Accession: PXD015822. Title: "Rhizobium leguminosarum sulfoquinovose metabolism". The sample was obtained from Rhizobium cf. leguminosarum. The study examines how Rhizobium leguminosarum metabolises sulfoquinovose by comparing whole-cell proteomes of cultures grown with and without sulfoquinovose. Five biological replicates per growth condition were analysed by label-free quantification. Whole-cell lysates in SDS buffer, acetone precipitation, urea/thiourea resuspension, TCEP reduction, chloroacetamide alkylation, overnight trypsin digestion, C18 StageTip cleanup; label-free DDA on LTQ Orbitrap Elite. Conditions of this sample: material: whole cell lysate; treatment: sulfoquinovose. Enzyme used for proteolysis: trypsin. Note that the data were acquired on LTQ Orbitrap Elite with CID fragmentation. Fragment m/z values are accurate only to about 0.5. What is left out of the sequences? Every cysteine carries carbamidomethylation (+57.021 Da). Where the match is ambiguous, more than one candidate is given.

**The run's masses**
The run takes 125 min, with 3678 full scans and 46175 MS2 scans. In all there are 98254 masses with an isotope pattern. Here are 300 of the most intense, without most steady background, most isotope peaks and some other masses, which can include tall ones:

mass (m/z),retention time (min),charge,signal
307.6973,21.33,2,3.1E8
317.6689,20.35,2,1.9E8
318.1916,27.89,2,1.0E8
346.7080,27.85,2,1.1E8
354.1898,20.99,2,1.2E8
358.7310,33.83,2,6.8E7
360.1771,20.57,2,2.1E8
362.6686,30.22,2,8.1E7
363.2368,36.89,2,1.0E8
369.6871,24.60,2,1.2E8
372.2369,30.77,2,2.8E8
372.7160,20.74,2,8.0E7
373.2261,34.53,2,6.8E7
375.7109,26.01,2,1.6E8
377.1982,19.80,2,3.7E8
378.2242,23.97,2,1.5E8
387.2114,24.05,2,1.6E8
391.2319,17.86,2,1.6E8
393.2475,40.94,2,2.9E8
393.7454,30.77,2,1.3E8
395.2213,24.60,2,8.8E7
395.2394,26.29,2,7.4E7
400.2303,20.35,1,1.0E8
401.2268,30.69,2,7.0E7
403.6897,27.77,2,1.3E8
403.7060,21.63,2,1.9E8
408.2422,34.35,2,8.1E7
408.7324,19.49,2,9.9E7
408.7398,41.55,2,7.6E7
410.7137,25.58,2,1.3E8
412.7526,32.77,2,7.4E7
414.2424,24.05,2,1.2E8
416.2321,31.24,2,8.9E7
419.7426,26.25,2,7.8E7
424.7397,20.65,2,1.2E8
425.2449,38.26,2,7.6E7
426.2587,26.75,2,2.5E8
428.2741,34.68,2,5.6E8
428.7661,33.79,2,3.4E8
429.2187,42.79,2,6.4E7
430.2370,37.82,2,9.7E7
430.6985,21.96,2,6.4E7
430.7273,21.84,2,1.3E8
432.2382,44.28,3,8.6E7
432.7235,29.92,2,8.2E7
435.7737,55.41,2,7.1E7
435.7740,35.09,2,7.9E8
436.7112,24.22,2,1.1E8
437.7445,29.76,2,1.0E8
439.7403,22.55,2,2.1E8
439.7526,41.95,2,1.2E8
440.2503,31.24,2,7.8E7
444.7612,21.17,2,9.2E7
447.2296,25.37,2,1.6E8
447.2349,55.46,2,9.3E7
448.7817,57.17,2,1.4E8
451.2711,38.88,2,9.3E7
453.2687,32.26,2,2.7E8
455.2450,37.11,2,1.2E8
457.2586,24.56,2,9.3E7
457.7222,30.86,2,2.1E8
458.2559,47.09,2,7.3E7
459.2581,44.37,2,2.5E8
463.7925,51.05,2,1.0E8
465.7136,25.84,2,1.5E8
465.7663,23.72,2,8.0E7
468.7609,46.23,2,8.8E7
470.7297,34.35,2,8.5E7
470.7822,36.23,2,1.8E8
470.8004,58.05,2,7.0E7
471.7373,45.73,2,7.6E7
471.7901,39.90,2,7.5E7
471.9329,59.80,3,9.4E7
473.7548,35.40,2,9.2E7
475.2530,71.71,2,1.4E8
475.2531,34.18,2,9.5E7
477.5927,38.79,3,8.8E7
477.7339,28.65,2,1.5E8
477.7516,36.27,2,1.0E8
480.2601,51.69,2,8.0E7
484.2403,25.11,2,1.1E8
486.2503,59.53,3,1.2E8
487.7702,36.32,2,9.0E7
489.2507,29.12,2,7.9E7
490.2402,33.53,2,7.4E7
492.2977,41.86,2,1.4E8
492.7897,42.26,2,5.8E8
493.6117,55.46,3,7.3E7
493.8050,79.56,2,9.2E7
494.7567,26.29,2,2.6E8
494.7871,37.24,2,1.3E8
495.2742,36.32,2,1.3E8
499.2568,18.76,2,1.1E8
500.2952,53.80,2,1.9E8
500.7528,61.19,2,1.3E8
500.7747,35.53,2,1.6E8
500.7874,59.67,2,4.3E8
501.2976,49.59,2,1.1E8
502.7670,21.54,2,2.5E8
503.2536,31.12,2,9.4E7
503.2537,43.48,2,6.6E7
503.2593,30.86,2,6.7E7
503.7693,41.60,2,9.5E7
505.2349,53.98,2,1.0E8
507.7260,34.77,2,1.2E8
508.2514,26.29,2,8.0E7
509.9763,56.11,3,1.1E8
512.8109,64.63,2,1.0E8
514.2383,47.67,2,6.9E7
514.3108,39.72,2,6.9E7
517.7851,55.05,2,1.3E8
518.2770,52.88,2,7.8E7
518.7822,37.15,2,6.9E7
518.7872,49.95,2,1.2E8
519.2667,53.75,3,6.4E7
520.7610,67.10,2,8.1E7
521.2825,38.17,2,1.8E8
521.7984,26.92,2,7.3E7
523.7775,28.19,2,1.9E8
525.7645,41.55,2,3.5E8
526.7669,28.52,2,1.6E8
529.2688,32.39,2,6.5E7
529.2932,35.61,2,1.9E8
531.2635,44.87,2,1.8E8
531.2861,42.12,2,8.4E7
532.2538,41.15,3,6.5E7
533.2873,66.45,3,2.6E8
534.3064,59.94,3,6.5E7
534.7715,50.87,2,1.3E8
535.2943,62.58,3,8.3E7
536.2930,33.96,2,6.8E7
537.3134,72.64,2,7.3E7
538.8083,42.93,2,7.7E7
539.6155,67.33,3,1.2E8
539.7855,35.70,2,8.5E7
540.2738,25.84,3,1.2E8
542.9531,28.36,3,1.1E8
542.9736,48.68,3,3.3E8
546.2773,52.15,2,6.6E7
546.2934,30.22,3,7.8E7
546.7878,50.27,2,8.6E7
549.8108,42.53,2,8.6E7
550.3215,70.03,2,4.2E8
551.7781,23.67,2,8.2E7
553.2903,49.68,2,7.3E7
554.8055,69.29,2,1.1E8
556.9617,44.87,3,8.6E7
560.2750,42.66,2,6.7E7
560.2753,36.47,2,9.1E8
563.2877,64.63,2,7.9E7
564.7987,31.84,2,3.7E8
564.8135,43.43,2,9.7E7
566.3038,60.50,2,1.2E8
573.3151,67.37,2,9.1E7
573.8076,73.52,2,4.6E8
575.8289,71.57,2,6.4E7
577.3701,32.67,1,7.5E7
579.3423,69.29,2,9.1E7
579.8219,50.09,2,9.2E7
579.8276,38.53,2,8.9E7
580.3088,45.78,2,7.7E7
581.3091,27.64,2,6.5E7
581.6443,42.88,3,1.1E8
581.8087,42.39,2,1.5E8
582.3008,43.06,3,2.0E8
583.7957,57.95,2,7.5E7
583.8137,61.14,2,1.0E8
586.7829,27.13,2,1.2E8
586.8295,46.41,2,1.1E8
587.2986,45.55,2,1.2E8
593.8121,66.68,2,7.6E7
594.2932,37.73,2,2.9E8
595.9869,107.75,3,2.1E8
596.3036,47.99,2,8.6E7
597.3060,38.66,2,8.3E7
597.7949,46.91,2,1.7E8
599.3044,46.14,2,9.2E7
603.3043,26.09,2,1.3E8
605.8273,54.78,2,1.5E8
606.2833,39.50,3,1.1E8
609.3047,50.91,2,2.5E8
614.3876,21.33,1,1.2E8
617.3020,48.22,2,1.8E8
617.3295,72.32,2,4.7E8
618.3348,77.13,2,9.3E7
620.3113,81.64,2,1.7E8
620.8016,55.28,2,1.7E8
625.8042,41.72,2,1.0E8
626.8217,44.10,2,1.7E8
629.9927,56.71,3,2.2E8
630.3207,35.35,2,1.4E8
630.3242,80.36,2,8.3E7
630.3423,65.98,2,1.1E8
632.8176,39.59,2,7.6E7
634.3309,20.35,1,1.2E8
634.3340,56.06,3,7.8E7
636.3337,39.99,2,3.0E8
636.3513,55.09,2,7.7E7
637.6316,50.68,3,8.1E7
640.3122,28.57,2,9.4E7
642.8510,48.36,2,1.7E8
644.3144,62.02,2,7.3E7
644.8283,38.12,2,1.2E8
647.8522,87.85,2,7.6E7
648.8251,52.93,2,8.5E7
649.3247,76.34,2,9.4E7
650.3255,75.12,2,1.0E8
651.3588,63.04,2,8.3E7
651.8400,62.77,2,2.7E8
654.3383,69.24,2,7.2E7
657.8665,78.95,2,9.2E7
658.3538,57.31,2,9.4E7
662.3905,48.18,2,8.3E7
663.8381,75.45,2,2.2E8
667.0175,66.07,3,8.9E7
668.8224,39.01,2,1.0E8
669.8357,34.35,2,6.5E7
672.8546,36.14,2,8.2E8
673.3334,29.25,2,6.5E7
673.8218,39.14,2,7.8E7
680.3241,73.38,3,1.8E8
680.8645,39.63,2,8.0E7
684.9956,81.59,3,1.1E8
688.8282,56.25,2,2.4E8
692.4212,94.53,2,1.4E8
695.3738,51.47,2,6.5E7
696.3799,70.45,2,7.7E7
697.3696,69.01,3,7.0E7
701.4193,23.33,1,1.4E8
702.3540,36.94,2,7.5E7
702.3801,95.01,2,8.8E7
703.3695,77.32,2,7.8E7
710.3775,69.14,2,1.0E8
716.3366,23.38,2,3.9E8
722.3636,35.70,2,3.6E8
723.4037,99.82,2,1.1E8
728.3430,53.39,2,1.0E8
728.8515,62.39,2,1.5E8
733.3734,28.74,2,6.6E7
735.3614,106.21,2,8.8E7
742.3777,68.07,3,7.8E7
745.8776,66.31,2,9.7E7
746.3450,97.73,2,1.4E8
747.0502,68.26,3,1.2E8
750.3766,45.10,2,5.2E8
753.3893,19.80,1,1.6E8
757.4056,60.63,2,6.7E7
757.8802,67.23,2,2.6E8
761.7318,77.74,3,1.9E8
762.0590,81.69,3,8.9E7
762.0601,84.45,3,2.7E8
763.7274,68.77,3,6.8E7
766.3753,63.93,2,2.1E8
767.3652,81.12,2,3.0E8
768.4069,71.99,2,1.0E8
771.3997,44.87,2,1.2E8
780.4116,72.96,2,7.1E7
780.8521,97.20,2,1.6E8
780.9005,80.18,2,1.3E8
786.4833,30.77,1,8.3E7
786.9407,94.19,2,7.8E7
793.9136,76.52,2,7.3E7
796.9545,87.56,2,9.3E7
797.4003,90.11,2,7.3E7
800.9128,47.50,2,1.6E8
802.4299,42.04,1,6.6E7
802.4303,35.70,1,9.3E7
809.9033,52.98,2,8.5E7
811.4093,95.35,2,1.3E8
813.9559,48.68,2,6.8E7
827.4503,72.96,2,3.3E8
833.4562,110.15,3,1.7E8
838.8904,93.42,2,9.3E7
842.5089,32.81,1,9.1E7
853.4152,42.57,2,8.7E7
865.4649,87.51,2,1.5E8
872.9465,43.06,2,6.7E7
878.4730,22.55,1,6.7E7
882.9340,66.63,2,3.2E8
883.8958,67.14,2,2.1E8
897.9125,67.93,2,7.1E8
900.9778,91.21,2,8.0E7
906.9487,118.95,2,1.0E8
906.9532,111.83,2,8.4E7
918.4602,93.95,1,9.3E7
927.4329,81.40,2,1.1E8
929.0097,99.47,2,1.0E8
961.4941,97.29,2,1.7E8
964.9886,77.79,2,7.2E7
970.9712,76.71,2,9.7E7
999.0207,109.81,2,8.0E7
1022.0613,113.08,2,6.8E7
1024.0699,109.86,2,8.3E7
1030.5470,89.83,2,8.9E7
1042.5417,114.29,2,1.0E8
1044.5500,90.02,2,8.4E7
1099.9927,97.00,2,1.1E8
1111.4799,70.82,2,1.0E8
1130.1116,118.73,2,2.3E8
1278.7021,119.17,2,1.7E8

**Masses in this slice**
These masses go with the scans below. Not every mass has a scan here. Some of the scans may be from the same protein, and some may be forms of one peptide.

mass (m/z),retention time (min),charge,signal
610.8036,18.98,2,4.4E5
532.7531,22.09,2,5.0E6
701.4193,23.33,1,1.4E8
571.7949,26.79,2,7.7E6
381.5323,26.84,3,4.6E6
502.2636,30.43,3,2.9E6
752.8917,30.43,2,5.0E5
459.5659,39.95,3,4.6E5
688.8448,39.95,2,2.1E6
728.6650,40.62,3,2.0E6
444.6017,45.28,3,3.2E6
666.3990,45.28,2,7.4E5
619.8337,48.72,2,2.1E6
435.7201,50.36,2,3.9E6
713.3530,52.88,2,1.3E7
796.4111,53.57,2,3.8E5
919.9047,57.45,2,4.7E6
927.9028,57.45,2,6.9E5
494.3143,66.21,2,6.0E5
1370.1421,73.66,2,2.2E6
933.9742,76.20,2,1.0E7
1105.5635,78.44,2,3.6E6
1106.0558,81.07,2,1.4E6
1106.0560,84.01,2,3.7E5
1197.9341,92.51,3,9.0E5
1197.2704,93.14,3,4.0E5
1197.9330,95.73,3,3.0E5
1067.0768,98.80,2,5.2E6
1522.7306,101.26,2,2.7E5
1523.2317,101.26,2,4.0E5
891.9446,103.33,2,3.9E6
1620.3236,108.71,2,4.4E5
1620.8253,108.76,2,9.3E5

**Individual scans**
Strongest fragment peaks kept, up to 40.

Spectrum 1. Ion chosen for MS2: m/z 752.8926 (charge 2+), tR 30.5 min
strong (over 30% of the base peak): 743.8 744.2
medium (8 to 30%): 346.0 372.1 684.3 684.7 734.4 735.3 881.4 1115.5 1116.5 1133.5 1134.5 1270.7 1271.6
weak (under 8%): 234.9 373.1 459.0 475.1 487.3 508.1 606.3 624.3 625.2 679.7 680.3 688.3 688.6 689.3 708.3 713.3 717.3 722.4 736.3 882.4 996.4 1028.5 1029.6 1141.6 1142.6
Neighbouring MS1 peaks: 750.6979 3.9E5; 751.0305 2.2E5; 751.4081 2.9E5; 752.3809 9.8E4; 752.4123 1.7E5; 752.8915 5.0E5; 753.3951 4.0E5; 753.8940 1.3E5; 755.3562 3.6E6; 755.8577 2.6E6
Leading candidate: HPELFPAPEDPKK
Probability: 0.99
Source protein: ABC transporter substrate-binding protein (HFO42_10655, A0AAJ1EDV3, Rhizobium leguminosarum)
Peak identities:
  234.9 b2
  346.0 b3-H2O
  372.1 y3
  373.1 y3 iso1
  459.0 b4-H2O
  487.3 y4
  606.3 b5-H2O
  624.3 b5
  625.2 b5 iso1
  684.3 y12(2+)
  713.3 y6
  743.8 p-H2O(2+)
  881.4 y8
  882.4 y8 iso1
  1028.5 y9
  1029.6 y9 iso1
  1115.5 b10-H2O
  1116.5 b10-H2O iso1
  1133.5 b10
  1134.5 b10 iso1
  1141.6 y10
  1270.7 y11
  1271.6 y11 iso1

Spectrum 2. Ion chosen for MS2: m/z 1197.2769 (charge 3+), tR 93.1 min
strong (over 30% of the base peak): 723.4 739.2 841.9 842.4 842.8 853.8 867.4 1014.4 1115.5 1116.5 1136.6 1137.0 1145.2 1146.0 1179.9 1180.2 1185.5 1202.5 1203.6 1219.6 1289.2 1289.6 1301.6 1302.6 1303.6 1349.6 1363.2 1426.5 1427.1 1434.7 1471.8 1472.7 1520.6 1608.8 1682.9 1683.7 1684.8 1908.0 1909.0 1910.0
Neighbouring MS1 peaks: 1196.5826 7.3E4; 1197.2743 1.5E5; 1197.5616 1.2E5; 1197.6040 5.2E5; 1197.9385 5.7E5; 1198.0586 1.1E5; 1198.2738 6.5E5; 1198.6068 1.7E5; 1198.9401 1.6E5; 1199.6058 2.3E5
Leading candidate: RLPIATAPAATGVEGNWSDPNGIVSTFQGGTFTTR
Probability: 0.90
Source protein: a variant or close relative of Outer membrane lipoprotein (BMW22_25240, A0A1L3ZFJ5, Rhizobium leguminosarum)
Peak identities:
  723.4 b7
  739.2 y7
  841.9 y16(2+)
  853.8 b17(2+)
  867.4 y8
  1014.4 y9
  1115.5 y10
  1116.5 y10 iso1
  1145.2 b23(2+)
  1202.5 y11
  1219.6 b13
  1301.6 y12
  1302.6 y12 iso1
  1426.5 b28(2+)
  1434.7 y28(2+)
  1471.8 y14
  1472.7 y14 iso1
  1520.6 y30(2+)
  1682.9 y16
  1908.0 b19
  1909.0 b19 iso1

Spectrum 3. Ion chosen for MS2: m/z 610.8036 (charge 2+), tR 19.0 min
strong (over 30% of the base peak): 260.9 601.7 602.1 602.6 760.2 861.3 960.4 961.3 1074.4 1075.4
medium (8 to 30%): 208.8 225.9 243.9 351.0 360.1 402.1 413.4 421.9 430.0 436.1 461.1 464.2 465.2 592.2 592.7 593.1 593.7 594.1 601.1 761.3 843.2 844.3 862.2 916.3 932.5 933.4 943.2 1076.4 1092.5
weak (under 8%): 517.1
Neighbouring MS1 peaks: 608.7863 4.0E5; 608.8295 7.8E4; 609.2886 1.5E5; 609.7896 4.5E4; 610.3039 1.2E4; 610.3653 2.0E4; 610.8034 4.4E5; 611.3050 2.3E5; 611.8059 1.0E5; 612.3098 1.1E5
Leading candidate: RSWSNETVNK
Probability: 0.99
Source protein: ABC transporter substrate-binding protein (HFO42_10655, A0AAJ1EDV3, Rhizobium leguminosarum)
Peak identities:
  243.9 b2 or y2-NH3
  260.9 y2
  360.1 y3
  402.1 a3
  430.0 b3
  461.1 y4
  517.1 b4
  602.1 p-H2O(2+)
  760.2 b6
  761.3 b6 iso1
  843.2 b7-H2O
  861.3 b7
  862.2 b7 iso1
  943.2 b8-NH3
  960.4 b8
  961.3 b8 iso1
  1074.4 b9

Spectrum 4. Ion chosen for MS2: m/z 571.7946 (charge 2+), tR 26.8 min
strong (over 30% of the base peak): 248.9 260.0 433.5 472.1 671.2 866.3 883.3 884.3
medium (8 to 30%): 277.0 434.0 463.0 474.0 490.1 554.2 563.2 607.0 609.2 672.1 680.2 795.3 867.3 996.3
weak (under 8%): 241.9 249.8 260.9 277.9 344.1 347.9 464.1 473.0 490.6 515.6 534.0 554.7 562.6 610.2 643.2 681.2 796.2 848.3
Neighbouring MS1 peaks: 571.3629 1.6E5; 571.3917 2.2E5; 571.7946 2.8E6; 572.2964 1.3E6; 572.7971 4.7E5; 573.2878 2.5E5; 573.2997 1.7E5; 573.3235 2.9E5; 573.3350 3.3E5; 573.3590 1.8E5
Leading candidate: YLADAHPDIK
Probability: 0.99
Source protein: ABC transporter substrate-binding protein (HFO42_10655, A0AAJ1EDV3, Rhizobium leguminosarum)
Peak identities:
  248.9 a2
  260.0 y2
  277.0 b2
  347.9 b3
  433.5 y8(2+)
  463.0 b4
  464.1 b4 iso1
  472.1 y4
  473.0 y4 iso1
  490.1 y9(2+)
  534.0 b5
  562.6 p-H2O(2+)
  609.2 y5
  610.2 y5 iso1
  643.2 a6
  671.2 b6
  672.1 b6 iso1
  680.2 y6
  681.2 y6 iso1
  795.3 y7
  796.2 y7 iso1
  848.3 y8-H2O
  866.3 y8
  867.3 y8 iso1
  883.3 b8
  884.3 b8 iso1
  996.3 b9

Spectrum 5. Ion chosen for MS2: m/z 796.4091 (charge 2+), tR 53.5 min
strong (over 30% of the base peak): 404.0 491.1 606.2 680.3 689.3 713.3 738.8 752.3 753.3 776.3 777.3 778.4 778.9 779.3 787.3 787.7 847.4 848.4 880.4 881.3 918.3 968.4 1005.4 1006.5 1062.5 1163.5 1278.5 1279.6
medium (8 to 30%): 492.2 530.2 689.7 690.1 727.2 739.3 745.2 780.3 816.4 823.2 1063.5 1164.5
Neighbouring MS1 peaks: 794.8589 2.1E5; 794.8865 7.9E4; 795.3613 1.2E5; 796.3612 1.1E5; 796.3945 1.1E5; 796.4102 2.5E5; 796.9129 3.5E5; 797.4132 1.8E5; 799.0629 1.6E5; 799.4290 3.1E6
Leading candidate: TLVDTGSAAGLDGSISK
Probability: 0.99
Source protein: ABC transporter substrate-binding protein (HFO42_10655, A0AAJ1EDV3, Rhizobium leguminosarum)
Peak identities:
  491.1 y5
  530.2 b5
  606.2 y6
  689.3 y15(2+)
  727.2 b8-H2O
  745.2 b8
  776.3 y8
  777.3 y8 iso1
  787.3 p-H2O(2+)
  816.4 b9
  847.4 y9
  848.4 y9 iso1
  918.3 y10
  968.4 b11-H2O
  1005.4 y11
  1062.5 y12
  1063.5 y12 iso1
  1163.5 y13
  1164.5 y13 iso1
  1278.5 y14
  1279.6 y14 iso1

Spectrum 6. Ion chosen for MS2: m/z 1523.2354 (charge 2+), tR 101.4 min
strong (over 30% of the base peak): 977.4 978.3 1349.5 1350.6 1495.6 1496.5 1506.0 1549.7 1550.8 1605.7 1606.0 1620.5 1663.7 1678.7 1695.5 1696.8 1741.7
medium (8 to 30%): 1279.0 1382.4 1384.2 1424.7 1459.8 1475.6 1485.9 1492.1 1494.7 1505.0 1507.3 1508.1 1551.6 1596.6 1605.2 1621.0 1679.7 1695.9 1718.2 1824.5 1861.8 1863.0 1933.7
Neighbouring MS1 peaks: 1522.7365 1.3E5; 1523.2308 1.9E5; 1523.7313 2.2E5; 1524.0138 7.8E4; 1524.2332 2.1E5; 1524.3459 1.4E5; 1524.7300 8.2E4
Leading candidate: FILNEGYGCQAEITVGDTVPTITSMAEK at M+1
Probability: 0.65
Alternatives: FILNEGYGCEAEITVGDTVPTITSMAEK [0.20]; something else [0.15]
The fragments do not clearly separate these candidates.
Source protein: a variant or close relative of ABC transporter substrate-binding protein (HFO42_10655, A0AAJ1EDV3, Rhizobium leguminosarum), if the peptide is right
Peak identities (first sequence):
  977.4 y9
  978.3 y9 iso1
  1279.0 y24(2+)
  1349.5 y13
  1382.4 b12
  1495.6 b13
  1496.5 b13 iso1
  1549.7 y15
  1550.8 y15 iso1
  1596.6 b14

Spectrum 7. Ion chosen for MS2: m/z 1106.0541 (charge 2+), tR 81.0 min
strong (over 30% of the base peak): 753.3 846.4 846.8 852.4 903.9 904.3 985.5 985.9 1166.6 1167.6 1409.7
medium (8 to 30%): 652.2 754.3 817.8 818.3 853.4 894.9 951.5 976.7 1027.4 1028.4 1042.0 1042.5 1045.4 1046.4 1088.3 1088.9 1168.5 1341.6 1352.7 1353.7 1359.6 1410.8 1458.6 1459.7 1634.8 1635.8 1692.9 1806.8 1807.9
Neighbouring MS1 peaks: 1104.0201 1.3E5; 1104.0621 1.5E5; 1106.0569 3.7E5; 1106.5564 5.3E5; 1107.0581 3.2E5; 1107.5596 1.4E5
Leading candidate: GAIYN(deam)GPQGWGGTVVTTQLYK
Probability: 0.70
Alternatives: GAIYNGPQ(deam)GWGGTVVTTQLYK [0.10]; something else [0.20]
The peaks do not settle the modification site.
Source protein: ABC transporter substrate-binding protein (HFO42_10655, A0AAJ1EDV3, Rhizobium leguminosarum)
Peak identities (first sequence):
  652.2 y5
  753.3 y6
  754.3 y6 iso1
  817.8 y15(2+)
  846.4 y16(2+)
  852.4 y7
  853.4 y7 iso1
  894.9 y17-H2O(2+)
  904.3 y17(2+)
  951.5 y8
  985.9 y18(2+)
  1027.4 b10-H2O
  1042.0 y19(2+)
  1045.4 b10
  1046.4 b10 iso1
  1166.6 y11
  1167.6 y11 iso1
  1341.6 b14-H2O
  1352.7 y12
  1353.7 y12 iso1
  1359.6 b14
  1409.7 y13
  1410.8 y13 iso1
  1458.6 b15
  1459.7 b15 iso1
  1634.8 y15
  1635.8 y15 iso1
  1806.8 y17
  1807.9 y17 iso1

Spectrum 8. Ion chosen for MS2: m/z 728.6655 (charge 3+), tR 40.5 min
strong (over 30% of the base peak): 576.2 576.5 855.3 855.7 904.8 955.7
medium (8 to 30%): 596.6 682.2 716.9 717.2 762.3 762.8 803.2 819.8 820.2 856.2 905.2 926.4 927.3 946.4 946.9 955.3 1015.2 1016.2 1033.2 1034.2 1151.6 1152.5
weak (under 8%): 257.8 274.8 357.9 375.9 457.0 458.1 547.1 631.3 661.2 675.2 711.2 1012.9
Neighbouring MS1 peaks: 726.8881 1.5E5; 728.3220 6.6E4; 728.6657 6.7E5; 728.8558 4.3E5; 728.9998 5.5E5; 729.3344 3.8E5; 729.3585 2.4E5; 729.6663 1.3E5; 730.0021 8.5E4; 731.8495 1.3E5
Leading candidate: CNTVADCPDPKPNAWPVDK
Probability: 0.99
Source protein: ABC transporter substrate-binding protein (HFO42_10655, A0AAJ1EDV3, Rhizobium leguminosarum)
Peak identities:
  257.8 b2-NH3
  274.8 b2
  375.9 b3
  457.0 b4-H2O
  547.1 y14(3+)
  576.2 y10(2+)
  661.2 b6
  675.2 y18(3+)
  682.2 y12(2+)
  762.8 y13(2+)
  803.2 b7-H2O
  819.8 y14(2+)
  855.3 y15(2+)
  904.8 y16(2+)
  926.4 y8
  927.3 y8 iso1
  946.4 y17-H2O(2+)
  955.7 y17(2+)
  1012.9 y18(2+)
  1015.2 b9-H2O
  1033.2 b9
  1034.2 b9 iso1
  1151.6 y10
  1152.5 y10 iso1

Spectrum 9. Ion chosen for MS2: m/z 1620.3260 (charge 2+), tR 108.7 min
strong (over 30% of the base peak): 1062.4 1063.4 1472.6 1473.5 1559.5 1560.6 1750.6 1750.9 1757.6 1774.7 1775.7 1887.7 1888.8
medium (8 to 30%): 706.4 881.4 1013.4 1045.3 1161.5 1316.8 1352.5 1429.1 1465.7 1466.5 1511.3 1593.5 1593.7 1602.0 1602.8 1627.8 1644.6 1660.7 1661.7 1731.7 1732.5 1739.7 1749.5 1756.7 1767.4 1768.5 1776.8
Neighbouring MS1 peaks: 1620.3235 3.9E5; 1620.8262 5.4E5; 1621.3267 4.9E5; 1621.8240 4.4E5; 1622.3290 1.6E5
Leading candidate: TTDSNQLLASGTYINTSPTLVEINMTSLVR
Probability: 0.60
Alternatives: TTDSNQLLASGTYLNTSPTLVEINMTSLVR [0.30]
The I/L forms fit the peaks equally well.
Source protein: Outer membrane lipoprotein (BMW22_25240, A0A1L3ZFJ5, Rhizobium leguminosarum)
Peak identities (first sequence):
  706.4 y6
  1013.4 b10-H2O
  1045.3 y9-NH3
  1062.4 y9
  1161.5 y10
  1352.5 b13
  1465.7 b14
  1472.6 y13
  1473.5 y13 iso1
  1559.5 y14
  1660.7 y15
  1661.7 y15 iso1
  1739.7 a17
  1749.5 b17-H2O
  1750.6 b17-NH3
  1756.7 y16-H2O
  1767.4 b17
  1768.5 b17 iso1
  1774.7 y16
  1887.7 y17
  1888.8 y17 iso1

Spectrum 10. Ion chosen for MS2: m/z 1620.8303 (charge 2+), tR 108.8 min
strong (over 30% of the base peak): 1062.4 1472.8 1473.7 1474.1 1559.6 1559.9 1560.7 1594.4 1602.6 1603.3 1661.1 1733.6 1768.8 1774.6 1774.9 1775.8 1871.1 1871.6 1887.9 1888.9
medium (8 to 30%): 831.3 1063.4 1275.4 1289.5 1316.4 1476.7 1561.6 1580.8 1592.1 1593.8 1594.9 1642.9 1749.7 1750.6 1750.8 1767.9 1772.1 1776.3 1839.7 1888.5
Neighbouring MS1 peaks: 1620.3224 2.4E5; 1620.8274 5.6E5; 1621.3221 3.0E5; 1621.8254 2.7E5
Leading candidate: TTDSNQLLASGTYINTSPTLVEINMTSLVR at M+1
Probability: 0.30
Alternatives: TTDSNQLLASGTYLNTSPTLVEINMTSLVR at M+1 [0.30]; something else [0.40]
The I/L forms fit the peaks equally well.
Source protein: Outer membrane lipoprotein (BMW22_25240, A0A1L3ZFJ5, Rhizobium leguminosarum), if the peptide is right
Peak identities (first sequence):
  831.3 y15(2+)
  1062.4 y9
  1063.4 y9 iso1
  1472.8 y13
  1473.7 y13 iso1
  1559.6 y14
  1642.9 y15-H2O
  1661.1 y15
  1749.7 b17-H2O
  1750.6 b17-H2O iso1
  1767.9 b17
  1774.9 y16
  1775.8 y16 iso1
  1887.9 y17

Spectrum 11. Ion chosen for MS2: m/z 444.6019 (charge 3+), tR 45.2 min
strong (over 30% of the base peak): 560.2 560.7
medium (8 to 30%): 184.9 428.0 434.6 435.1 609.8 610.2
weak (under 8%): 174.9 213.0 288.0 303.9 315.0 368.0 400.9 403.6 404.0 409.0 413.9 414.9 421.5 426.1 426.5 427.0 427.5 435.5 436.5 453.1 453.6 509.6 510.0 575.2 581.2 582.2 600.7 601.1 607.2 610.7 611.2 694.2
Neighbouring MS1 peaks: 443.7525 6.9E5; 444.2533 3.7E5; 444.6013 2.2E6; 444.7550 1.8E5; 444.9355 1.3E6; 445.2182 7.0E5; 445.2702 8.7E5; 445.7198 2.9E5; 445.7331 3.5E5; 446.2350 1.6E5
Leading candidate: IVTLVAKPFSEK
Probability: 0.99
Source protein: ABC transporter substrate-binding protein (HFO42_10655, A0AAJ1EDV3, Rhizobium leguminosarum)
Peak identities:
  184.9 a2
  213.0 b2
  403.6 y7(2+)
  453.1 y8(2+)
  509.6 y9(2+)
  510.0 y4
  560.2 y10(2+)
  609.8 y11(2+)

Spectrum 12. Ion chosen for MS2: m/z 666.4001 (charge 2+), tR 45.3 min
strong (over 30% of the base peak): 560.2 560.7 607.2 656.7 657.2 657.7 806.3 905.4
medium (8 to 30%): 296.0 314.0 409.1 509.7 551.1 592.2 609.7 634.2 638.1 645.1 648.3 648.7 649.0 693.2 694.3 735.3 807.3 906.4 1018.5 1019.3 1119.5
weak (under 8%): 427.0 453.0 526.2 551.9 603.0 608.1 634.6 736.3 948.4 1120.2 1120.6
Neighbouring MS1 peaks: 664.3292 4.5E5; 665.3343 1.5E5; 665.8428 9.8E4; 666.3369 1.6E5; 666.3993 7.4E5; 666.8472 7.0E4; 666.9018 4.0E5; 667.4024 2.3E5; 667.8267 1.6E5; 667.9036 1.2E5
The same neutral mass as scan 11, in a different charge state and at about the same time. Shared peaks include scan 11's y8(2+), y9(2+), y10(2+) and y11(2+).
Leading candidate: IVTLVAKPFSEK
Probability: 0.99
Source protein: ABC transporter substrate-binding protein (HFO42_10655, A0AAJ1EDV3, Rhizobium leguminosarum)
Peak identities:
  296.0 b3-H2O
  314.0 b3
  409.1 b4-H2O
  427.0 b4
  453.0 y8(2+)
  509.7 y9(2+)
  526.2 b5
  560.2 y10(2+)
  607.2 y5
  608.1 y5 iso1
  609.7 y11(2+)
  657.2 p-H2O(2+)
  735.3 y6
  736.3 y6 iso1
  806.3 y7
  807.3 y7 iso1
  905.4 y8
  906.4 y8 iso1
  1018.5 y9
  1119.5 y10

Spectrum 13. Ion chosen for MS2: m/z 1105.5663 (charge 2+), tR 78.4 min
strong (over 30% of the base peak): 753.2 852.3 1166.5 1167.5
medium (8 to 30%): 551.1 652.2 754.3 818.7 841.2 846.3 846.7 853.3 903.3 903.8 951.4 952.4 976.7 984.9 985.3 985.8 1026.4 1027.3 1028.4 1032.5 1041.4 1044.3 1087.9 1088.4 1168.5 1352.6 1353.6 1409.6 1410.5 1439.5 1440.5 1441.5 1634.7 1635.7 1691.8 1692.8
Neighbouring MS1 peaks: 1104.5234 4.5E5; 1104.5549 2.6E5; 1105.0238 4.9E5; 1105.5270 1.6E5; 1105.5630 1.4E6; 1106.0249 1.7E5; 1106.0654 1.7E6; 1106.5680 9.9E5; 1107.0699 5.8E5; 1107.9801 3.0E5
Leading candidate: GAIYNGPQGWGGTVVTTQLYK
Probability: 0.99
Source protein: ABC transporter substrate-binding protein (HFO42_10655, A0AAJ1EDV3, Rhizobium leguminosarum)
Peak identities:
  551.1 y4
  652.2 y5
  753.2 y6
  754.3 y6 iso1
  841.2 b9-NH3
  846.3 y16(2+)
  852.3 y7
  853.3 y7 iso1
  903.8 y17(2+)
  951.4 y8
  952.4 y8 iso1
  985.3 y18(2+)
  1026.4 b10-H2O
  1027.3 b10-NH3
  1028.4 b10-NH3 iso1
  1041.4 y19(2+)
  1044.3 b10
  1166.5 y11
  1167.5 y11 iso1
  1352.6 y12
  1353.6 y12 iso1
  1409.6 y13
  1410.5 y13 iso1
  1439.5 b15-H2O
  1440.5 b15-NH3
  1441.5 b15-NH3 iso1
  1634.7 y15
  1635.7 y15 iso1
  1691.8 y16
  1692.8 y16 iso1

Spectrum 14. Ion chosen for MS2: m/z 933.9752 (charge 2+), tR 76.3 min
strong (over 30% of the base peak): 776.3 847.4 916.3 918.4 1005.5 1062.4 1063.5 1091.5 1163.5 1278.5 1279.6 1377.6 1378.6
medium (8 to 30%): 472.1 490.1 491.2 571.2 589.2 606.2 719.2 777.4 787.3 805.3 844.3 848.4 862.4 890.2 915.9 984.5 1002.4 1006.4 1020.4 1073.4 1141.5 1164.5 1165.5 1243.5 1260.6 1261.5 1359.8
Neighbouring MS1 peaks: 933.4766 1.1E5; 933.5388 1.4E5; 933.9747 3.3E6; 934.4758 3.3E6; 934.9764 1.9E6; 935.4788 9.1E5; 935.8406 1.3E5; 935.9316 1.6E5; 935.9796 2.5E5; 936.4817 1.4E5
Relative to scan 5, this peptide measures about 275.13 Da heavier. Shared peaks include scan 5's y6, y8, y9, y10, y11, y12, y13 and y14. Moved by the same mass: scan 5's b5 to 805.3 (b8 here), b8 to 1020.4 (b11 here), b9 to 1091.5 (b12 here).
Leading candidate: AGFTLVDTGSAAGLDGSISK
Probability: 0.99
Source protein: ABC transporter substrate-binding protein (HFO42_10655, A0AAJ1EDV3, Rhizobium leguminosarum)
Peak identities:
  472.1 b5-H2O
  490.1 b5
  491.2 y5
  571.2 b6-H2O
  589.2 b6
  606.2 y6
  719.2 y7
  776.3 y8
  787.3 b8-H2O
  805.3 b8
  844.3 b9-H2O
  847.4 y9
  848.4 y9 iso1
  862.4 b9
  918.4 y10
  1002.4 b11-H2O
  1005.5 y11
  1006.4 y11 iso1
  1020.4 b11
  1062.4 y12
  1063.5 y12 iso1
  1073.4 b12-H2O
  1091.5 b12
  1163.5 y13
  1164.5 y13 iso1
  1243.5 b14-H2O
  1260.6 y14-H2O
  1278.5 y14
  1279.6 y14 iso1
  1377.6 y15
  1378.6 y15 iso1

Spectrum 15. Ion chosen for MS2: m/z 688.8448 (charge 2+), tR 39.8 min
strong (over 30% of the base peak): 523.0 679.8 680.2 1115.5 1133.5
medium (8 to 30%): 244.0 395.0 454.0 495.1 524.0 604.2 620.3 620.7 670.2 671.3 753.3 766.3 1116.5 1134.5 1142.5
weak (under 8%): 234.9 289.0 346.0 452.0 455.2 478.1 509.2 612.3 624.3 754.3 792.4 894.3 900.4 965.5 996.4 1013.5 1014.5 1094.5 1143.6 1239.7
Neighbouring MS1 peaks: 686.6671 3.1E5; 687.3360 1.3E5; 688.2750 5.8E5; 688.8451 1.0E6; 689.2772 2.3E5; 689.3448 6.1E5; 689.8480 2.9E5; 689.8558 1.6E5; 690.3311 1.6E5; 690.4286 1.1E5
Relative to scan 1, this peptide measures about 128.10 Da lighter. Shared peaks include that scan's b5 and b10. Moved by the same mass: scan 1's y3 to 244.0 (y2 here), y8 to 753.3 (y7 here), y9 to 900.4 (y8 here), y10 to 1013.5 (y9 here), y11 to 1142.5 (y10 here).
Leading candidate: HPELFPAPEDPK
Probability: 0.99
Source protein: ABC transporter substrate-binding protein (HFO42_10655, A0AAJ1EDV3, Rhizobium leguminosarum)
Peak identities:
  244.0 y2
  346.0 b3-H2O
  620.7 y11(2+)
  624.3 b5
  679.8 p-H2O(2+)
  753.3 y7
  754.3 y7 iso1
  792.4 b7
  900.4 y8
  996.4 y9-NH3
  1013.5 y9
  1115.5 b10-H2O
  1116.5 b10-H2O iso1
  1133.5 b10
  1134.5 b10 iso1
  1142.5 y10
  1143.6 y10 iso1
  1239.7 y11

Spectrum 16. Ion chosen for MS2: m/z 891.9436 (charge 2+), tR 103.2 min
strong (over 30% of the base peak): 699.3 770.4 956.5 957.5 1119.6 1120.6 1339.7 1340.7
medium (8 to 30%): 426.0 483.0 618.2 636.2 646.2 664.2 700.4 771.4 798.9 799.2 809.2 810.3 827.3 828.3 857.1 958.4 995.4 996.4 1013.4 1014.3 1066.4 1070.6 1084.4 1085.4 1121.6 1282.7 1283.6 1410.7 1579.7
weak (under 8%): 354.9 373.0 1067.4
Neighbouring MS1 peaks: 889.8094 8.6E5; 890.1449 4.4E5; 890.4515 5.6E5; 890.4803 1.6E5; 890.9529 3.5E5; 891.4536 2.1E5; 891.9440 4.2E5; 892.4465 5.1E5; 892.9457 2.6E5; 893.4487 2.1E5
Leading candidate: EGWAGYYWAPTALLGK
Probability: 0.99
Source protein: ABC transporter substrate-binding protein (HFO42_10655, A0AAJ1EDV3, Rhizobium leguminosarum)
Peak identities:
  354.9 b3-H2O
  373.0 b3
  426.0 b4-H2O
  483.0 b5-H2O
  636.2 a6
  646.2 b6-H2O
  664.2 b6
  699.3 y7
  700.4 y7 iso1
  770.4 y8
  771.4 y8 iso1
  798.9 y14(2+)
  809.2 b7-H2O
  810.3 b7-H2O iso1
  827.3 b7
  828.3 b7 iso1
  956.5 y9
  957.5 y9 iso1
  995.4 b8-H2O
  996.4 b8-H2O iso1
  1013.4 b8
  1014.3 b8 iso1
  1066.4 b9-H2O
  1084.4 b9
  1085.4 b9 iso1
  1119.6 y10
  1120.6 y10 iso1
  1282.7 y11
  1283.6 y11 iso1
  1339.7 y12
  1340.7 y12 iso1
  1410.7 y13
  1579.7 b14

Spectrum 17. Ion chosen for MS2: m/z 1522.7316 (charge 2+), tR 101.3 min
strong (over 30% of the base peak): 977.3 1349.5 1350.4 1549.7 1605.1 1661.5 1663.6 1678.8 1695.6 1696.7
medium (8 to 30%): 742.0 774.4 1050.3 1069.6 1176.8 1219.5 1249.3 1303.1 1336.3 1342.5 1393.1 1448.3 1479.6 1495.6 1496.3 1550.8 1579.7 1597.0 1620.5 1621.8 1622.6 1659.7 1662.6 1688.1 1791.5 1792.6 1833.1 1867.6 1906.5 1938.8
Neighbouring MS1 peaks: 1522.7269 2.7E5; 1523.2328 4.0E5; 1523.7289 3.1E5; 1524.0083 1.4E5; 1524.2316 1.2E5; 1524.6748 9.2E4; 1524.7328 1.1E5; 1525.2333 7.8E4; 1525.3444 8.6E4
Leading candidate: FILNEGYGCQAEITVGDTVPTITSMAEK
Probability: 0.90
Source protein: a variant or close relative of ABC transporter substrate-binding protein (HFO42_10655, A0AAJ1EDV3, Rhizobium leguminosarum)
Peak identities:
  977.3 y9
  1336.3 y25(2+)
  1349.5 y13
  1350.4 y13 iso1
  1495.6 b13
  1549.7 y15
  1550.8 y15 iso1
  1579.7 b14-NH3
  1695.6 b15
  1867.6 b17

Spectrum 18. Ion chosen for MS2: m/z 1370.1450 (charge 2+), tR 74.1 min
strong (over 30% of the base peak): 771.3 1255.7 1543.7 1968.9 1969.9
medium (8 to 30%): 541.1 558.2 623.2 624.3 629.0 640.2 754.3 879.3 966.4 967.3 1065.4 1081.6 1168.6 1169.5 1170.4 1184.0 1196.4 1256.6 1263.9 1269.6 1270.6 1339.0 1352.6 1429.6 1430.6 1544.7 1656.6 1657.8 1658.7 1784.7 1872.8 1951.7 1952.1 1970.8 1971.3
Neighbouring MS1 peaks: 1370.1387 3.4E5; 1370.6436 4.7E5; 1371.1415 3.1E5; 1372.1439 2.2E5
Leading candidate: VNCALVNPSQLNCTSDSGAQFTLSR
Probability: 0.99
Source protein: Outer membrane lipoprotein (BMW22_25240, A0A1L3ZFJ5, Rhizobium leguminosarum)
Peak identities:
  541.1 b5-NH3
  558.2 b5
  623.2 y5
  640.2 b6-NH3
  754.3 b7-NH3
  771.3 b7
  966.4 y9
  1065.4 b10-H2O
  1081.6 y10
  1168.6 y11
  1269.6 y12
  1270.6 y12 iso1
  1429.6 y13
  1430.6 y13 iso1
  1543.7 y14
  1544.7 y14 iso1
  1656.6 y15
  1657.8 y15 iso1
  1784.7 y16
  1968.9 y18
  1969.9 y18 iso1

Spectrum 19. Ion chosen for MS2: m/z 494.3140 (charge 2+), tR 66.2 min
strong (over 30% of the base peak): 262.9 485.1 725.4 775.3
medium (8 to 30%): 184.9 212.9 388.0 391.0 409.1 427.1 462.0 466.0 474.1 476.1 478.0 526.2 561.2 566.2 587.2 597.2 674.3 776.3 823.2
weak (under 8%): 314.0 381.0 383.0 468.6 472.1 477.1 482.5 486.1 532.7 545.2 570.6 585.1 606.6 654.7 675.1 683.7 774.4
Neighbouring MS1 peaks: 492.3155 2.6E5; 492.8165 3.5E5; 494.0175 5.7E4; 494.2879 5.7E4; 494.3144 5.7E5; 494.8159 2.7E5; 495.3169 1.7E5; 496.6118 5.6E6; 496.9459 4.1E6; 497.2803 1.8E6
Compared with scan 12, the neutral mass is about 344.17 Da lighter. Recurring here: that scan's b3, b4 and b5. Shifted by that mass: that scan's y5 to 262.9 (y2 here), y6 to 391.0 (y3 here), y7 to 462.0 (y4 here), y8 to 561.2 (y5 here), y9 to 674.3 (y6 here).
Leading candidate: IVTLVAKPF
Probability: 0.99
Source protein: ABC transporter substrate-binding protein (HFO42_10655, A0AAJ1EDV3, Rhizobium leguminosarum)
Peak identities:
  184.9 a2
  212.9 b2
  262.9 y2
  314.0 b3
  388.0 y7(2+)
  391.0 y3
  409.1 b4-H2O
  427.1 b4
  462.0 y4
  485.1 p-H2O(2+)
  526.2 b5
  561.2 y5
  597.2 b6
  674.3 y6
  675.1 y6 iso1
  725.4 b7
  775.3 y7
  776.3 y7 iso1

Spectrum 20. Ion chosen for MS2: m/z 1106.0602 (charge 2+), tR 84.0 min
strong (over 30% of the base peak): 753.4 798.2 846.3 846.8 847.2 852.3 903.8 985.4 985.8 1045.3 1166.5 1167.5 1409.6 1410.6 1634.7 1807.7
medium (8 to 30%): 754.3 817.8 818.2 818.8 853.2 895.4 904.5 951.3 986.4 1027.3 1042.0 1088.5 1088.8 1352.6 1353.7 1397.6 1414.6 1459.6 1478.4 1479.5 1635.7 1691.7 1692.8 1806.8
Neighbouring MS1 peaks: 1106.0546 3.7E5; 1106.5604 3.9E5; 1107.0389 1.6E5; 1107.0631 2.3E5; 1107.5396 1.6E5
Relative to scan 13, the neutral mass is about 0.99 Da heavier. The peaks in common include that scan's y11, y12, y13, y15, y16, y16(2+), y17(2+) and y18(2+).
Leading candidate: GAIYN(deam)GPQGWGGTVVTTQLYK
Probability: 0.90
Source protein: ABC transporter substrate-binding protein (HFO42_10655, A0AAJ1EDV3, Rhizobium leguminosarum)
Peak identities:
  753.4 y6
  754.3 y6 iso1
  817.8 y15(2+)
  846.3 y16(2+)
  852.3 y7
  853.2 y7 iso1
  903.8 y17(2+)
  951.3 y8
  985.8 y18(2+)
  1027.3 b10-H2O
  1042.0 y19(2+)
  1045.3 b10
  1166.5 y11
  1167.5 y11 iso1
  1352.6 y12
  1353.7 y12 iso1
  1409.6 y13
  1410.6 y13 iso1
  1634.7 y15
  1635.7 y15 iso1
  1691.7 y16
  1692.8 y16 iso1
  1806.8 y17

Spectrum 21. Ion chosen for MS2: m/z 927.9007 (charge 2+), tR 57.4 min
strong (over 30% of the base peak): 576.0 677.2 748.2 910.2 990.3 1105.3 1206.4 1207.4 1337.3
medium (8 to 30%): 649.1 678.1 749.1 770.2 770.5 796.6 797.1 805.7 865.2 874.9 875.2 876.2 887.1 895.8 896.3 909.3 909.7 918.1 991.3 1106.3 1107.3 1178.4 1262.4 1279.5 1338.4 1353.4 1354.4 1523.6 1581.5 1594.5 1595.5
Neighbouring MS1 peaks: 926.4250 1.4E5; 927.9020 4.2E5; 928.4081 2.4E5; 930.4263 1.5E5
Leading candidate: LMSWMTDNQATGEDGAK
Probability: 0.75
Alternatives: LMAWM(ox)TDNQATGEDGAK [0.10]; LM(ox)AWMTDNQATGEDGAK [0.05]
Peak identities (first sequence):
  576.0 y6
  649.1 b5
  677.2 y7
  678.1 y7 iso1
  748.2 y8
  749.1 y8 iso1
  796.6 y15-H2O(2+)
  805.7 y15(2+)
  865.2 b7
  876.2 y9
  990.3 y10
  991.3 y10 iso1
  1105.3 y11
  1106.3 y11 iso1
  1178.4 b10
  1206.4 y12
  1207.4 y12 iso1
  1262.4 b11-NH3
  1279.5 b11
  1337.3 y13
  1338.4 y13 iso1
  1523.6 y14

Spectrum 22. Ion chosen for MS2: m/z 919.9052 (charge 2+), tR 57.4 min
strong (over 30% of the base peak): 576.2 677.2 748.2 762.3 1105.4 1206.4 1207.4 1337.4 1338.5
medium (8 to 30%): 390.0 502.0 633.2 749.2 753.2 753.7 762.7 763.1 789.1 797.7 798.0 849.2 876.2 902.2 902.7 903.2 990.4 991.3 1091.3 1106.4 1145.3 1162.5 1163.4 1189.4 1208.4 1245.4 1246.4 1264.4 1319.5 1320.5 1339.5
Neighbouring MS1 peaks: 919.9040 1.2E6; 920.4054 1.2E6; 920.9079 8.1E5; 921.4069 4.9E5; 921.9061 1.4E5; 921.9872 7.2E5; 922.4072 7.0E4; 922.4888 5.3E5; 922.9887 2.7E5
Leading candidate: LMAWMTDNQATGEDGAK
Probability: 0.99
Source protein: ABC transporter substrate-binding protein (HFO42_10655, A0AAJ1EDV3, Rhizobium leguminosarum)
Peak identities:
  390.0 y4
  502.0 b4 or y5-NH3
  576.2 y6
  633.2 b5
  677.2 y7
  748.2 y8
  749.2 y8 iso1
  753.2 y14-H2O(2+)
  762.3 y14(2+)
  797.7 y15(2+)
  849.2 b7
  876.2 y9
  990.4 y10
  991.3 y10 iso1
  1091.3 b9
  1105.4 y11
  1106.4 y11 iso1
  1145.3 b10-NH3
  1162.5 b10
  1189.4 y12-NH3
  1206.4 y12
  1207.4 y12 iso1
  1245.4 b11-H2O
  1246.4 b11-NH3
  1320.5 b12
  1337.4 y13
  1338.5 y13 iso1

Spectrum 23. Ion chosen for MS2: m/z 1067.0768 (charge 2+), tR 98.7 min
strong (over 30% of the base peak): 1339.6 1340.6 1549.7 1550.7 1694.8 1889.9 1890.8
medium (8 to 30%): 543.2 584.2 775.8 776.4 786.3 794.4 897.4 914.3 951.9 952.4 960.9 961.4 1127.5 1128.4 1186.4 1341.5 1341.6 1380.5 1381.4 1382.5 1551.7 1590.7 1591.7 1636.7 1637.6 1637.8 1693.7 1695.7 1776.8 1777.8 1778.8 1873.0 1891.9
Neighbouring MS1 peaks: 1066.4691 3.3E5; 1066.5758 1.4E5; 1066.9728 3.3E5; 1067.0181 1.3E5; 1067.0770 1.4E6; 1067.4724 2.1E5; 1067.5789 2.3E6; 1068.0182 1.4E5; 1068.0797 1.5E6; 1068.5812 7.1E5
Leading candidate: IVQVGSPLPDGGVQGWWIPK
Probability: 0.99
Source protein: ABC transporter substrate-binding protein (HFO42_10655, A0AAJ1EDV3, Rhizobium leguminosarum)
Peak identities:
  543.2 y4
  584.2 b6
  776.4 b8-H2O
  786.3 y6
  794.4 b8
  897.4 y7-NH3 or y17(2+)
  914.3 y7
  951.9 y18-H2O(2+)
  961.4 y18(2+)
  1127.5 y10
  1339.6 y12
  1340.6 y12 iso1
  1549.7 y14
  1590.7 b16
  1636.7 y15
  1637.6 y15 iso1
  1693.7 y16
  1776.8 b17
  1889.9 b18
  1890.8 b18 iso1

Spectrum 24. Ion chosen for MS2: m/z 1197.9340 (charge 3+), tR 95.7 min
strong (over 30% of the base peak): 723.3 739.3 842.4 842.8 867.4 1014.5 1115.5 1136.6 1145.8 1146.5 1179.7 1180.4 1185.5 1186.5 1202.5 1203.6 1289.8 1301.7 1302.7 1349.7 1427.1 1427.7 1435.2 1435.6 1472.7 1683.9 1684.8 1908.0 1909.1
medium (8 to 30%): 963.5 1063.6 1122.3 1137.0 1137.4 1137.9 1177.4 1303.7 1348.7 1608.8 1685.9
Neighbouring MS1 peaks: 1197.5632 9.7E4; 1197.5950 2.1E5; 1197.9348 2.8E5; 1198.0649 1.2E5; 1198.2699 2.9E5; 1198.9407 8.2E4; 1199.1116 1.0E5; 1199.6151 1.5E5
Leading candidate: RLPVATSPAATGVEGNWSDPNGIVSTFQGGTFTTR
Probability: 0.90
Source protein: Outer membrane lipoprotein (BMW22_25240, A0A1L3ZFJ5, Rhizobium leguminosarum)
Peak identities:
  739.3 y7
  867.4 y8
  1014.5 y9
  1115.5 y10
  1137.0 b23-H2O(2+)
  1145.8 b23(2+)
  1177.4 y22-NH3(2+) or y22-H2O(2+)
  1202.5 y11
  1203.6 y11 iso1
  1289.8 b26(2+)
  1301.7 y12
  1302.7 y12 iso1
  1427.1 b28(2+)

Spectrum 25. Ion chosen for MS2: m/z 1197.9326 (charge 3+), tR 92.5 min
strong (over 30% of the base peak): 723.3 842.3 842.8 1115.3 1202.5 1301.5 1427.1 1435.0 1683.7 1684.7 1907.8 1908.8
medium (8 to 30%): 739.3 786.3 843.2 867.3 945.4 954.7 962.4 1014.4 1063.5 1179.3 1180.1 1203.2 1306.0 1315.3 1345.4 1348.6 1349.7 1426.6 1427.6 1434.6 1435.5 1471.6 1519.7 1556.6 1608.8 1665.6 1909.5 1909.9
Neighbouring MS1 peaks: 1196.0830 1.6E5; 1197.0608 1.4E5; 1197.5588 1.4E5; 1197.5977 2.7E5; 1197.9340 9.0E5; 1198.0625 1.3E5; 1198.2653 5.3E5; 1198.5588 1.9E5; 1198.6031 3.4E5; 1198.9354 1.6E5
The same precursor as scan 24, but 3 min earlier. The peaks in common include scan 24's b28(2+), y7, y8, y9, y10, y11 and y12.
Leading candidate: RLPVATSPAATGVEGNWSDPNGIVSTFQGGTFTTR
Probability: 0.90
Source protein: Outer membrane lipoprotein (BMW22_25240, A0A1L3ZFJ5, Rhizobium leguminosarum)
Peak identities:
  739.3 y7
  842.3 y16(2+)
  867.3 y8
  1014.4 y9
  1115.3 y10
  1202.5 y11
  1301.5 y12
  1306.0 y25-NH3(2+) or y25-H2O(2+)
  1427.1 b28(2+)
  1434.6 y28(2+)
  1471.6 y14
  1519.7 y30-NH3(2+) or y30-H2O(2+)
  1665.6 y16-NH3

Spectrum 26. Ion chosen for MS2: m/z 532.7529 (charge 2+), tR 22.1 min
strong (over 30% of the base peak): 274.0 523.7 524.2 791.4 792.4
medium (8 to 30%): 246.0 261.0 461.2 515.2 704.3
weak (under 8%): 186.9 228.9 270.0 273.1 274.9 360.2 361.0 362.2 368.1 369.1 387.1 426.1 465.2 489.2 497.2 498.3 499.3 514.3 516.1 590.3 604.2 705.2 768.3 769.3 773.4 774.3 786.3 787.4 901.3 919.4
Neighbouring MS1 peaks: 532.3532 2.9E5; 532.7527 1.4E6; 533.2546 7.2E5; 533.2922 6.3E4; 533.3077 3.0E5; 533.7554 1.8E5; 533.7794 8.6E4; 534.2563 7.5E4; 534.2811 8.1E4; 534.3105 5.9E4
Relative to scan 3, this peptide measures about 156.10 Da lighter. The peaks in common include scan 3's y2, y3 and y4. Moved by the same mass: scan 3's b3 to 274.0 (b2 here), b4 to 361.0 (b3 here), b6 to 604.2 (b5 here), b7 to 705.2 (b6 here).
Leading candidate: SWSNETVNK
Probability: 0.99
Source protein: ABC transporter substrate-binding protein (HFO42_10655, A0AAJ1EDV3, Rhizobium leguminosarum)
Peak identities:
  246.0 a2
  261.0 y2
  274.0 b2
  360.2 y3
  361.0 b3
  461.2 y4
  489.2 y8(2+)
  523.7 p-H2O(2+)
  590.3 y5
  604.2 b5
  704.3 y6
  705.2 b6
  773.4 y7-H2O
  786.3 b7-H2O
  791.4 y7
  792.4 y7 iso1
  901.3 b8-NH3

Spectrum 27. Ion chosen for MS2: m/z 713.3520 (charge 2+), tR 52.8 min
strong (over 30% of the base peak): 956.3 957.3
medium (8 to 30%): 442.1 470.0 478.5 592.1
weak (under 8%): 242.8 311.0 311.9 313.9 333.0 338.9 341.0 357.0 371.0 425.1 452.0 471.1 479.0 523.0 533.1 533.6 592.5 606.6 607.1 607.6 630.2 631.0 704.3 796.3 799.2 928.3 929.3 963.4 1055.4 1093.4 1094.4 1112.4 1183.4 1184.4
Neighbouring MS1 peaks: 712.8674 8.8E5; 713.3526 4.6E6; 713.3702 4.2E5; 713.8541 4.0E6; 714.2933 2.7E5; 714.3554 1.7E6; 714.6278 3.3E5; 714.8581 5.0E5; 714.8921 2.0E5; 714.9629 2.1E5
Leading candidate: LEAGVPNDPAEWK
Probability: 0.99
Source protein: a variant or close relative of ABC transporter substrate-binding protein (HFO42_10655, A0AAJ1EDV3, Rhizobium leguminosarum)
Peak identities:
  242.8 b2
  313.9 b3
  333.0 y2
  371.0 b4
  442.1 a5
  452.0 b5-H2O
  470.0 b5
  471.1 b5 iso1
  478.5 y8(2+)
  533.1 y4
  592.1 y11(2+)
  630.2 y5
  631.0 y5 iso1
  796.3 b8
  956.3 y8
  957.3 y8 iso1
  1055.4 y9
  1093.4 b11
  1112.4 y10
  1183.4 y11
  1184.4 y11 iso1

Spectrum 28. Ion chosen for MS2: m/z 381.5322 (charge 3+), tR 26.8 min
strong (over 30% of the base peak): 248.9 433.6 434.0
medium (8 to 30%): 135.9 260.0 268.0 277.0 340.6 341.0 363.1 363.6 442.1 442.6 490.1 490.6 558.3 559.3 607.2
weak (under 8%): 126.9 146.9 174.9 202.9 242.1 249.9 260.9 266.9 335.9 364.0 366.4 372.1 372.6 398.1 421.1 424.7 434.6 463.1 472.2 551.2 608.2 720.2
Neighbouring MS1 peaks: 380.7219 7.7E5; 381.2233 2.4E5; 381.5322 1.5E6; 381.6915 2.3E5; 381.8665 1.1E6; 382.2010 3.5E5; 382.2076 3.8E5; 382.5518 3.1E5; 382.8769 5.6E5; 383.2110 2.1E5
The same neutral mass as scan 4, at another charge and at about the same time. Recurring here: that scan's b2, b4, y2, y4 and y8(2+).
Leading candidate: YLADAHPDIK
Probability: 0.99
Source protein: ABC transporter substrate-binding protein (HFO42_10655, A0AAJ1EDV3, Rhizobium leguminosarum)
Peak identities:
  135.9 Y immonium
  242.1 y2-H2O
  248.9 a2
  260.0 y2
  268.0 b5(2+)
  277.0 b2
  340.6 y6(2+)
  398.1 y7(2+)
  433.6 y8(2+)
  442.1 b8(2+)
  463.1 b4
  472.2 y4
  490.6 y9(2+)

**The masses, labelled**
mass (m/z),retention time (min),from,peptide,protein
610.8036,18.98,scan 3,RSWSNETVNK,ABC transporter substrate-binding protein (A0AAJ1EDV3)
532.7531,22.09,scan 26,SWSNETVNK,ABC transporter substrate-binding protein (A0AAJ1EDV3)
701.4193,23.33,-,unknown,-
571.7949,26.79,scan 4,YLADAHPDIK,ABC transporter substrate-binding protein (A0AAJ1EDV3)
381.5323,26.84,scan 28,YLADAHPDIK,ABC transporter substrate-binding protein (A0AAJ1EDV3)
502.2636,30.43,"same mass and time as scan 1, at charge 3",HPELFPAPEDPKK,ABC transporter substrate-binding protein (A0AAJ1EDV3)
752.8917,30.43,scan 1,HPELFPAPEDPKK,ABC transporter substrate-binding protein (A0AAJ1EDV3)
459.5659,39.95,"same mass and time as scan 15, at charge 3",HPELFPAPEDPK,ABC transporter substrate-binding protein (A0AAJ1EDV3)
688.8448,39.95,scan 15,HPELFPAPEDPK,ABC transporter substrate-binding protein (A0AAJ1EDV3)
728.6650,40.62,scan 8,CNTVADCPDPKPNAWPVDK,ABC transporter substrate-binding protein (A0AAJ1EDV3)
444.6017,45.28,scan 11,IVTLVAKPFSEK,ABC transporter substrate-binding protein (A0AAJ1EDV3)
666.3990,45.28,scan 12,IVTLVAKPFSEK,ABC transporter substrate-binding protein (A0AAJ1EDV3)
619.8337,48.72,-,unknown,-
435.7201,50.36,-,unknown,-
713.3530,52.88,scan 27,LEAGVPNDPAEWK,a variant or close relative of ABC transporter substrate-binding protein (A0AAJ1EDV3)
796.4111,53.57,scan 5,TLVDTGSAAGLDGSISK,ABC transporter substrate-binding protein (A0AAJ1EDV3)
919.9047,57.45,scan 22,LMAWMTDNQATGEDGAK,ABC transporter substrate-binding protein (A0AAJ1EDV3)
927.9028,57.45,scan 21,LMSWMTDNQATGEDGAK (uncertain),-
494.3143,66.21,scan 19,IVTLVAKPF,ABC transporter substrate-binding protein (A0AAJ1EDV3)
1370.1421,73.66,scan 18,VNCALVNPSQLNCTSDSGAQFTLSR,Outer membrane lipoprotein (A0A1L3ZFJ5)
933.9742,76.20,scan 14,AGFTLVDTGSAAGLDGSISK,ABC transporter substrate-binding protein (A0AAJ1EDV3)
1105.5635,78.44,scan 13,GAIYNGPQGWGGTVVTTQLYK,ABC transporter substrate-binding protein (A0AAJ1EDV3)
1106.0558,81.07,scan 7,GAIYN(deam)GPQGWGGTVVTTQLYK (site uncertain),ABC transporter substrate-binding protein (A0AAJ1EDV3)
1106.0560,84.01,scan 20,GAIYN(deam)GPQGWGGTVVTTQLYK,ABC transporter substrate-binding protein (A0AAJ1EDV3)
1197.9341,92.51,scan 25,RLPVATSPAATGVEGNWSDPNGIVSTFQGGTFTTR,Outer membrane lipoprotein (A0A1L3ZFJ5)
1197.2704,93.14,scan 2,RLPIATAPAATGVEGNWSDPNGIVSTFQGGTFTTR,a variant or close relative of Outer membrane lipoprotein (A0A1L3ZFJ5)
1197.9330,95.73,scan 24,RLPVATSPAATGVEGNWSDPNGIVSTFQGGTFTTR,Outer membrane lipoprotein (A0A1L3ZFJ5)
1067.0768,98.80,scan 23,IVQVGSPLPDGGVQGWWIPK,ABC transporter substrate-binding protein (A0AAJ1EDV3)
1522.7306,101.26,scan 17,FILNEGYGCQAEITVGDTVPTITSMAEK,a variant or close relative of ABC transporter substrate-binding protein (A0AAJ1EDV3)
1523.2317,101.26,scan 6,FILNEGYGCQAEITVGDTVPTITSMAEK at M+1 (uncertain),"a variant or close relative of ABC transporter substrate-binding protein (A0AAJ1EDV3), if the peptide is right"
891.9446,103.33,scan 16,EGWAGYYWAPTALLGK,ABC transporter substrate-binding protein (A0AAJ1EDV3)
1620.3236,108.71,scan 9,TTDSNQLLASGTYINTSPTLVEINMTSLVR (I or L uncertain),Outer membrane lipoprotein (A0A1L3ZFJ5)
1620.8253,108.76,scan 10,TTDSNQLLASGTYINTSPTLVEINMTSLVR at M+1 (only a guess),"Outer membrane lipoprotein (A0A1L3ZFJ5), if the peptide is right"

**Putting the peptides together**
- Scans 1, 3, 4, 5, 7, 8, 11, 12, 13, 14, 15, 16, 17, 19, 20, 22, 23, 26, 27 and 28: 16 peptides of ABC transporter substrate-binding protein (HFO42_10655, A0AAJ1EDV3, Rhizobium leguminosarum) or of its close relatives. Scan 6 may belong here too.
- Scans 2, 9, 18, 24 and 25: 4 peptides of Outer membrane lipoprotein (BMW22_25240, A0A1L3ZFJ5, Rhizobium leguminosarum) or of its close relatives. Scan 10 may belong here too.